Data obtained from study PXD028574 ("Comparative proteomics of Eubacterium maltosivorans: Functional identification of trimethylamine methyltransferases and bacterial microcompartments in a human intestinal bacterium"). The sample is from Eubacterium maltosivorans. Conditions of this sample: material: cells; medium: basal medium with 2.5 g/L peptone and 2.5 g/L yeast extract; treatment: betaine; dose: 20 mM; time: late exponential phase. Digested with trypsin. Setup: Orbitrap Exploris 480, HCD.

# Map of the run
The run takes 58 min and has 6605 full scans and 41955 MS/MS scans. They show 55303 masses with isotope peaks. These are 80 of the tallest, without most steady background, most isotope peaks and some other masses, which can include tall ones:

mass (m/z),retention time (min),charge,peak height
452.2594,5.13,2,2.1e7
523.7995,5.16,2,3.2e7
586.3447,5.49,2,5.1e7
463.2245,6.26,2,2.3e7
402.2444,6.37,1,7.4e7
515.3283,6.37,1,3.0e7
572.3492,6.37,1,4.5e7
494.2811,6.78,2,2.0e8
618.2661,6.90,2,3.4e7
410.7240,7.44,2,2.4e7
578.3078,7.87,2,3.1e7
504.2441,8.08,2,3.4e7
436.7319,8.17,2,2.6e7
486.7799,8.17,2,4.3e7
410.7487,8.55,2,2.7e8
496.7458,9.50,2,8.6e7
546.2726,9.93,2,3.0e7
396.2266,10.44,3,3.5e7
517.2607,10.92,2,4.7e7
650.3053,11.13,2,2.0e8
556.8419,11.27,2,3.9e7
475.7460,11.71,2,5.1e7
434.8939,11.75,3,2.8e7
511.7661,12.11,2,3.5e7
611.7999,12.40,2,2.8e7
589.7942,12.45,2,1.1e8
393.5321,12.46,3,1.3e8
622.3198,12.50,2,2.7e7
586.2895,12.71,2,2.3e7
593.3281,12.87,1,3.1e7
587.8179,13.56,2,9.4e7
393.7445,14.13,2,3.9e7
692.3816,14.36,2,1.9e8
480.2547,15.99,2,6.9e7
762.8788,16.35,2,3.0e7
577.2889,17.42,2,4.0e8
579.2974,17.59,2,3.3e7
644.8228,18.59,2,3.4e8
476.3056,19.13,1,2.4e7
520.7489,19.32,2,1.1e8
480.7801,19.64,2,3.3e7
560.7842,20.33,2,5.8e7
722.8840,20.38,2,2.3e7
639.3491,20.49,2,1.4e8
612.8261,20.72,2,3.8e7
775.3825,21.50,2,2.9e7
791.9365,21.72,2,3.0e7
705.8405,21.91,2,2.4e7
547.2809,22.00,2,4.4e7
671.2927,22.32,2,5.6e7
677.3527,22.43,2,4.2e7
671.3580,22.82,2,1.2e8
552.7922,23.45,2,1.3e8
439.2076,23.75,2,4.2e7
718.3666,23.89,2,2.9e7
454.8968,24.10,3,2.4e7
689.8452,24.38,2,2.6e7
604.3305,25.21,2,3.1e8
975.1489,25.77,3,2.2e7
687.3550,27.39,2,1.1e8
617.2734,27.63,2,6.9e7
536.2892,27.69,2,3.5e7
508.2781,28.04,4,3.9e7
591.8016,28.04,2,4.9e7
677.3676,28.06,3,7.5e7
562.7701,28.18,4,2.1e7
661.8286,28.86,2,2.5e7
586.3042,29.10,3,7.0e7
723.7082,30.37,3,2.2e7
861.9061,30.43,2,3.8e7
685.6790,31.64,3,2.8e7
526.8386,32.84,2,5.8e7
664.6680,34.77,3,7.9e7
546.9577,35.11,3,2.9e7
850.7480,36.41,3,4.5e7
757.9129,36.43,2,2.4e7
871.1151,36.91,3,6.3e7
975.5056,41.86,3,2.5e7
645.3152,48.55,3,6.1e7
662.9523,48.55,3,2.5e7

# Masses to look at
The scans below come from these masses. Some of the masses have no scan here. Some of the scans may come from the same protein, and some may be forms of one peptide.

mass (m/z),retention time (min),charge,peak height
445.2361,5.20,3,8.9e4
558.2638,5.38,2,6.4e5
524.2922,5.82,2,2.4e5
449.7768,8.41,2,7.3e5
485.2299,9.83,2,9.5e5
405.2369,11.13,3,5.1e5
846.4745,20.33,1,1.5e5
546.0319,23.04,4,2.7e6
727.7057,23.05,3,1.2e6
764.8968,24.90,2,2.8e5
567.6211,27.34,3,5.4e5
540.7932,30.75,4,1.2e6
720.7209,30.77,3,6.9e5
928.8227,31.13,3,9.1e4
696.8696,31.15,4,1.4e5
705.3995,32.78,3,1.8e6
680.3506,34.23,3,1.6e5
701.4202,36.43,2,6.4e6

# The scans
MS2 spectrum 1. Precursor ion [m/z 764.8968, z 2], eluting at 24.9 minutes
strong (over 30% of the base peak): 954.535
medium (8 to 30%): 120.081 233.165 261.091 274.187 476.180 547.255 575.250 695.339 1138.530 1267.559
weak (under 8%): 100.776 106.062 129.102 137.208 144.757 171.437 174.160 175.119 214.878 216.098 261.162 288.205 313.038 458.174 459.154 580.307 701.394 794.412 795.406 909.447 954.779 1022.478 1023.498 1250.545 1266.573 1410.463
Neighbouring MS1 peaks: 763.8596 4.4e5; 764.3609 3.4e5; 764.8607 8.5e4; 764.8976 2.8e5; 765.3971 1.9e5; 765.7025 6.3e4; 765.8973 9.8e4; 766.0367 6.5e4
Fragment annotation:
y1	175.119
y2	274.187
y7	701.394
y10	954.535
b2	261.091
b4	476.180
b5	575.250
b4-H2O	458.174
b4-NH3	459.154
a5	547.255
int TN	216.098
Candidates:
1. METNVPGVLAAGDVR [90%]

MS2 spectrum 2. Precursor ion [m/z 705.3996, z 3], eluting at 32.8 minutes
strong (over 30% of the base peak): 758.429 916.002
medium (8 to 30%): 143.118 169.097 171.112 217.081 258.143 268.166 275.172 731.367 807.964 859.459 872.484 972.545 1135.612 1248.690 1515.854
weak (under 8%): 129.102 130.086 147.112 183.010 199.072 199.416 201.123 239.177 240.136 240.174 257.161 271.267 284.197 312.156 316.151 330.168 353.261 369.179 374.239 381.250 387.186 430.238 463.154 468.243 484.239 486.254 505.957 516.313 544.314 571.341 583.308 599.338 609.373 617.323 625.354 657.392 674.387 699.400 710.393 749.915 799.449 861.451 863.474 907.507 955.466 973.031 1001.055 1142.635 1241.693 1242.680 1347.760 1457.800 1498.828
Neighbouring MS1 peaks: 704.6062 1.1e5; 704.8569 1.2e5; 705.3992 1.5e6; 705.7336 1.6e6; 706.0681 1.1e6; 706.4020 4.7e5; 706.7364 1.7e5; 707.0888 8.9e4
Fragment annotation:
y1	147.112
y2	275.172
y3	374.239
y5	617.323
y6	731.367
y7	859.459
y7^2	430.238
y8	972.545
y9	1135.612
y10	1248.690
y11	1347.760
y11^2	674.387
y13	1515.854
y13^2	758.429
y14^2	807.964
y15^2	872.484
y16^2	916.002
y18^2	1001.055
b2	171.112
b3	284.197
b6	599.338
b11	1142.635
y1-H2O	129.102
y1-NH3	130.086
y2-H2O	257.161
y2-NH3	258.143
y4-NH3	486.254
y13-NH3	1498.828
y13-NH3^2	749.915
y14-NH3^2	799.449
y15-H2O^2	863.474
a2	143.118
a6	571.341
prec-H2O^3	699.400
int PA	169.097
int SE-H2O	199.072
int IS	201.123
int SE	217.081
int VPA	268.166
int ISE-H2O	312.156
int SEV	316.151
int ISE	330.168
int PAVL	381.250
int GISE	387.186
int PAVLY	544.314
int PAVLYI	657.392
Candidates:
1. LGISEVPAVLYIKNNEVQK [99%]

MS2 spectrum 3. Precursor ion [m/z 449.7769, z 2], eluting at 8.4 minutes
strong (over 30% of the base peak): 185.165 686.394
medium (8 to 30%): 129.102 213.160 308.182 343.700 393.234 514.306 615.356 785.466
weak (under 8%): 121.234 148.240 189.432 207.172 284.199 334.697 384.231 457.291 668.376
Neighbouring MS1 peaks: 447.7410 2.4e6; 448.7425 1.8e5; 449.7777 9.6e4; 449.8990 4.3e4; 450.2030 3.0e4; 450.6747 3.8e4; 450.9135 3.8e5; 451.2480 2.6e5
Fragment annotation:
y4	457.291
y5	514.306
y6	615.356
y6^2	308.182
y7	686.394
y7^2	343.700
y8	785.466
y8^2	393.234
b2	213.160
b3	284.199
y7-H2O^2	334.697
y8-H2O^2	384.231
a2	185.165
Candidates:
1. IVATGGKPR [99%]

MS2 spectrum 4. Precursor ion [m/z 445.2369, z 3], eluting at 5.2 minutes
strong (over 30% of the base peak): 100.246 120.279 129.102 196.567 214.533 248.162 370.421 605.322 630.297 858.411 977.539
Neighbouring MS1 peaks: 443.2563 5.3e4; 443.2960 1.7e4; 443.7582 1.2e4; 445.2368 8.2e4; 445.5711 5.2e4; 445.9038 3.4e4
Fragment annotation:
y2	248.162
y6	605.322
b6	630.297
y1-H2O	129.102
Candidates:
1. DGDKITVGDGKTK [90%]

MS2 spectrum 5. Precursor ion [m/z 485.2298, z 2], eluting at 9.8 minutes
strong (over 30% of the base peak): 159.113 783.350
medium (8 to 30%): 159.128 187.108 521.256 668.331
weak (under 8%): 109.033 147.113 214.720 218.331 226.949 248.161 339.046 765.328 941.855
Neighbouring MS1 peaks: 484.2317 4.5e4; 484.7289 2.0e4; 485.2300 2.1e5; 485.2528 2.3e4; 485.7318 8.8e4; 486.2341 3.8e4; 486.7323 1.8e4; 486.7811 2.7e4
Fragment annotation:
y1	147.113
y2	248.161
y5	521.256
y6	668.331
y7	783.350
b2	187.108
a2	159.113
Candidates:
1. SVDFSGETK [99%]

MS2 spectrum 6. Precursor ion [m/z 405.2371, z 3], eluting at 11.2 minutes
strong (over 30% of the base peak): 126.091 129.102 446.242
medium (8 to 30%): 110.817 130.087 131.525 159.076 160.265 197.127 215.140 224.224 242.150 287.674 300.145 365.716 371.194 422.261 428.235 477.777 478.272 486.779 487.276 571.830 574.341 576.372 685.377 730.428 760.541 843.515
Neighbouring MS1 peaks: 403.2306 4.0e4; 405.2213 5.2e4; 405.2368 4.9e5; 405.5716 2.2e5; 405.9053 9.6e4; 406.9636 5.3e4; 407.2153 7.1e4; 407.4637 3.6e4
Fragment annotation: -
Candidates: not identified

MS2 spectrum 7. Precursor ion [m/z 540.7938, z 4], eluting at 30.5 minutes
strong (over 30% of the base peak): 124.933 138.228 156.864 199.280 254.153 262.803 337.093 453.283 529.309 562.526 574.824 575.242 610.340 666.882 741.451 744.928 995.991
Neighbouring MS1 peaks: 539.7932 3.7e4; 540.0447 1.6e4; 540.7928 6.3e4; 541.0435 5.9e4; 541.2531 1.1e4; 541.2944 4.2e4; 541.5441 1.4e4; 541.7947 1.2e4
Fragment annotation:
y7^2	453.283
y10^2	574.824
y11^2	610.340
y12^2	666.882
y14^2	744.928
y15^3	529.309
b5	575.242
Candidates:
1. METNVPGVLAAGDVRDKFLK [90%]

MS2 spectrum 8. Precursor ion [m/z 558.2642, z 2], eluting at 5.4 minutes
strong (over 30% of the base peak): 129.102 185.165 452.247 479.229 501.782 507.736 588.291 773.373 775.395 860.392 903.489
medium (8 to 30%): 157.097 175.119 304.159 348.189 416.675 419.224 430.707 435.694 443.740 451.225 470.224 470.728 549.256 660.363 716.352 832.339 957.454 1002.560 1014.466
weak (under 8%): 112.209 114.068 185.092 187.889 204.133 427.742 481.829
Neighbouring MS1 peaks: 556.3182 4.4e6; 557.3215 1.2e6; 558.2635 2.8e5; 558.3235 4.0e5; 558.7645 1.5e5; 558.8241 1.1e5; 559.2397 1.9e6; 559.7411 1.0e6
Fragment annotation:
y1	175.119
y2	304.159
y3	451.225
y4	588.291
y5	716.352
y6	773.373
y7	860.392
y7^2	430.707
y8	957.454
y8^2	479.229
y9	1014.466
y9^2	507.736
y8-H2O^2	470.224
prec-H2O^2	549.256
int PS-CO	157.097
int PS	185.092
y8-H2O^2 M+1	470.728
Candidates:
1. TGPSGQHFER [99%]

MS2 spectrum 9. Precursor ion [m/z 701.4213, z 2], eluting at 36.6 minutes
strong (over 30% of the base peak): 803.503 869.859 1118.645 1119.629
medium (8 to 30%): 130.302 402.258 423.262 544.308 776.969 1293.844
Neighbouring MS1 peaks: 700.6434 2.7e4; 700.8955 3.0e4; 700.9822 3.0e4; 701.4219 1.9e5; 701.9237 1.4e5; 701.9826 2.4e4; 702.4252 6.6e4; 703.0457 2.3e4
Against scan 2, the neutral mass is about 712.35 Da lighter. Moved by the same mass, divided by the ion's charge: scan 2's y9 to 423.262 (y3 here), y13 to 803.503 (y7 here), y13^2 to 402.258 (y7^2 here).
Fragment annotation:
y3	423.262
y7	803.503
y7^2	402.258
y10	1118.645
Candidates:
1. LGISEVPAVLYIK [90%]

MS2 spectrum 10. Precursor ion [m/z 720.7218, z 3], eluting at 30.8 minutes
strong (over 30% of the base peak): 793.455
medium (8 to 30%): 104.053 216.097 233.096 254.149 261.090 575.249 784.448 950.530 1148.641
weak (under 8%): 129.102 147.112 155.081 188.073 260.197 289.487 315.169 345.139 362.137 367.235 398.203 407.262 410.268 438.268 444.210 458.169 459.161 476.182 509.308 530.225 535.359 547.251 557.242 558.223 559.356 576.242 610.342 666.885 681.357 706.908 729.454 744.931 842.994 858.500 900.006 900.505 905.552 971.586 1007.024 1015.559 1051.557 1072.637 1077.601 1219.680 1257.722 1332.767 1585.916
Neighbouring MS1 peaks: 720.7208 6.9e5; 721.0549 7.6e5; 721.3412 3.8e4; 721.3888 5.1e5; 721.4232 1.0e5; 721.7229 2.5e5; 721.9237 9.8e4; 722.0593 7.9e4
Same neutral mass as scan 7, at another charge and at about the same time. Recurring here: that scan's b5, y11^2, y12^2 and y14^2.
Fragment annotation:
y1	147.112
y2	260.197
y3	407.262
y4	535.359
y7	905.552
y9	1077.601
y10	1148.641
y11	1219.680
y11^2	610.342
y12	1332.767
y12^2	666.885
y14^2	744.931
y15	1585.916
y15^2	793.455
y16^2	842.994
y17^2	900.006
y18^2	950.530
b2	261.090
b3	362.137
b4	476.182
b5	575.249
y1-H2O	129.102
y15-H2O^2	784.448
b4-H2O	458.169
b5-H2O	557.242
b5-NH3	558.223
a2	233.096
a5	547.251
int PG	155.081
int TN	216.097
int VPG	254.149
int TNV	315.169
int ETN	345.139
int PGVL	367.235
int PGVLA	438.268
int ETNV	444.210
int PGVLAA	509.308
M immonium	104.053
y17^2 M+1	900.505
Candidates:
1. METNVPGVLAAGDVRDKFLK [99%]
Probable co-eluting peptide: LAGQTLEAVVIATR/2 at m/z 721.42, with y5 559.356, y8 858.500, y9 971.586, y10 1072.637, y12 1257.722

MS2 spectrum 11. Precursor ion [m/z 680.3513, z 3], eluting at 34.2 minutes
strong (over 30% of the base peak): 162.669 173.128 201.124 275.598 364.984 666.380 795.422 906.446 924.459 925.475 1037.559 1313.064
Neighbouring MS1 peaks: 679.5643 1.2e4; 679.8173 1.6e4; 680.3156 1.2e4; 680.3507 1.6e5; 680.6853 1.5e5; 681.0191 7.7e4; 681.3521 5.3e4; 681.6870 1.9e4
Fragment annotation:
y6	666.380
y7	795.422
y8	924.459
y9	1037.559
b2	201.124
y8-H2O	906.446
a2	173.128
Candidates:
1. TVMVIGSGDAAIEEGTFLTK [90%]

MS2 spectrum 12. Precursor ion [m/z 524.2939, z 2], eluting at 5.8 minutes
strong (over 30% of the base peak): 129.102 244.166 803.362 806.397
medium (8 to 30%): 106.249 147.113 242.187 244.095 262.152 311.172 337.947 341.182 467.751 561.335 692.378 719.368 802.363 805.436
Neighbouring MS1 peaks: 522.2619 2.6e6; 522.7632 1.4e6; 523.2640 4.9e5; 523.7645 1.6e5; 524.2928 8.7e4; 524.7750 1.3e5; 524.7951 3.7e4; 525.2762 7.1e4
Fragment annotation: -
Candidates: unidentified

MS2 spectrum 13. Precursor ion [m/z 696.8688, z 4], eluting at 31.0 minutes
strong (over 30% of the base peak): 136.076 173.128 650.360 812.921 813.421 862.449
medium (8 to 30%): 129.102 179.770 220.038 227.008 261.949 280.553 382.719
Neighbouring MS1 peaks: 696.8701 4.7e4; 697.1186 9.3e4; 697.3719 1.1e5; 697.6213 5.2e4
Fragment annotation:
y5	650.360
y6	813.421
y13^2	812.921
a2	173.128
Y immonium	136.076
Candidates:
1. SIALGKEQYGIPQKEETVYTNFIR [60%]
2. none of these [40%]

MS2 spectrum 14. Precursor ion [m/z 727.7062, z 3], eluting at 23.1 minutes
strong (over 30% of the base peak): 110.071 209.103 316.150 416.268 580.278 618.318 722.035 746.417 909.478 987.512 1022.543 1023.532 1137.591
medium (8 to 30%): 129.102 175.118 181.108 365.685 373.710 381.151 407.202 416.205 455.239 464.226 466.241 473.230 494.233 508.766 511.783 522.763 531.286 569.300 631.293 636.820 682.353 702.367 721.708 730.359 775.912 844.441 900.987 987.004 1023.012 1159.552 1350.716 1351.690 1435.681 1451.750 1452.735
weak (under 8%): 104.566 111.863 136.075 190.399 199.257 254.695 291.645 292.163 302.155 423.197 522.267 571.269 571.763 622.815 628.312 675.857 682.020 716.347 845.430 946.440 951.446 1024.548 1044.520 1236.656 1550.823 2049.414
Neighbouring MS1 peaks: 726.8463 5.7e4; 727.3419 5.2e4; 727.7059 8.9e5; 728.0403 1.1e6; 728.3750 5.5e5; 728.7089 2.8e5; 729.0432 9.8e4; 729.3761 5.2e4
Fragment annotation:
y1	175.118
y4	416.268
y5	531.286
y6	618.318
y7	746.417
y7^2	373.710
y8	909.478
y8^2	455.239
y9^2	511.783
y10	1137.591
y10^2	569.300
y11	1236.656
y12	1350.716
y12^2	675.857
y13	1451.750
y14	1550.823
y14^2	775.912
y15^2	844.441
y16^2	900.987
y18^2	987.004
y19^3	682.020
b2	209.103
b4	381.151
b5	494.233
b6	631.293
b6^2	316.150
b7	730.359
b7^2	365.685
b8^2	416.205
b9^2	473.230
b10	1044.520
b10^2	522.763
b11	1159.552
b11^2	580.278
b12^2	636.820
b13	1435.681
b8-H2O^2	407.202
b9-H2O^2	464.226
b11-H2O^2	571.269
b11-NH3^2	571.763
b12-NH3^2	628.312
a2	181.108
a5	466.241
a7	702.367
prec-H2O^3	721.708
prec-NH3^3	722.035
int YK	292.163
int GDLH	423.197
H immonium	110.071
Y immonium	136.075
y19^3 M+1	682.353
y18^2 M+1	987.512
Candidates:
1. HAGDLHVTNVDIYKSDGIAR [99%]

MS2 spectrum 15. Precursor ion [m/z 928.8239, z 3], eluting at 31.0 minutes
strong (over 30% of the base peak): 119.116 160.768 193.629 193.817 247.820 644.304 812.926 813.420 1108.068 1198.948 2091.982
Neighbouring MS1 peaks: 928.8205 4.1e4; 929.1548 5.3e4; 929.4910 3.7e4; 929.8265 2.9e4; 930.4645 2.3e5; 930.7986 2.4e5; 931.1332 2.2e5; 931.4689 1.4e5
Fragment annotation:
y6	813.420
y13^2	812.926
y18^2	1108.068
Candidates:
1. SIALGKEQYGIPQKEETVYTNFIR [60%]
2. none of these [40%]

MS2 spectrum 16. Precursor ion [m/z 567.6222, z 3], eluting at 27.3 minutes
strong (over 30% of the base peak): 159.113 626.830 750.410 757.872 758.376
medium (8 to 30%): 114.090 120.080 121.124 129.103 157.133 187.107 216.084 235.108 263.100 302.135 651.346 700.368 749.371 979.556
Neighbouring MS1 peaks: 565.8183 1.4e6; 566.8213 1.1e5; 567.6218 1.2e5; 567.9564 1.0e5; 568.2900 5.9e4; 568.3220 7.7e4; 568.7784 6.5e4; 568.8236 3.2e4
Fragment annotation:
y5	651.346
y6	750.410
y8	979.556
y11^2	626.830
y12^2	700.368
y13^2	757.872
b2	187.107
b3	302.135
y13-NH3^2	749.371
a2	159.113
int FS	235.108
F immonium	120.080
y13^2 M+1	758.376
Candidates:
1. SVDFSGETKVVETFR [90%]

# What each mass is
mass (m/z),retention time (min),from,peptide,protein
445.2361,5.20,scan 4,DGDKITVGDGKTK,Trimethylamine methyltransferase (A0A4P9C6L3)
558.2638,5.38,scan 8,TGPSGQHFER,Trimethylamine methyltransferase (A0A4P9C6L3)
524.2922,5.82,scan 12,unknown,-
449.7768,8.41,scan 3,IVATGGKPR,FAD-binding protein (A0A4P9CC13)
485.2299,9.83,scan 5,SVDFSGETK,FAD-binding protein (A0A4P9CC13)
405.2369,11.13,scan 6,unknown,-
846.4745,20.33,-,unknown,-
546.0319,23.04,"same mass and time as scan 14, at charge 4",HAGDLHVTNVDIYKSDGIAR,FAD-binding protein (A0A4P9CC13)
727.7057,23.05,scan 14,HAGDLHVTNVDIYKSDGIAR,FAD-binding protein (A0A4P9CC13)
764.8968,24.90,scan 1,METNVPGVLAAGDVR,FAD-binding protein (A0A4P9CC13)
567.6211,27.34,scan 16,SVDFSGETKVVETFR,FAD-binding protein (A0A4P9CC13)
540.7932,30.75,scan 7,METNVPGVLAAGDVRDKFLK,FAD-binding protein (A0A4P9CC13)
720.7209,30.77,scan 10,METNVPGVLAAGDVRDKFLK,FAD-binding protein (A0A4P9CC13)
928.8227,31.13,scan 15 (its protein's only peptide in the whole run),SIALGKEQYGIPQKEETVYTNFIR (uncertain),"Flavodoxin family protein (A0A4P9C6P8), if the peptide is right (rests on one peptide)"
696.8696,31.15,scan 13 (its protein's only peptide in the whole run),SIALGKEQYGIPQKEETVYTNFIR (uncertain),"Flavodoxin family protein (A0A4P9C6P8), if the peptide is right (rests on one peptide)"
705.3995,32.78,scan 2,LGISEVPAVLYIKNNEVQK,FAD-binding protein (A0A4P9CC13)
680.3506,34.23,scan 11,TVMVIGSGDAAIEEGTFLTK,FAD-binding protein (A0A4P9CC13)
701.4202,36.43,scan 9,LGISEVPAVLYIK,FAD-binding protein (A0A4P9CC13)

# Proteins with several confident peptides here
- Scans 1, 2, 3, 5, 7, 9, 10, 11, 14 and 16: 9 peptides of FAD-binding protein (CPZ25_013410, A0A4P9CC13). These scans cover residues 88-102, 111-119, 150-169, 270-289, 352-371 and 373-391 of its 407 residues.
- Scans 4 and 8: 2 peptides of Trimethylamine methyltransferase (CPZ25_006305, A0A4P9C6L3). These scans cover residues 76-88 and 391-400 of its 468 residues.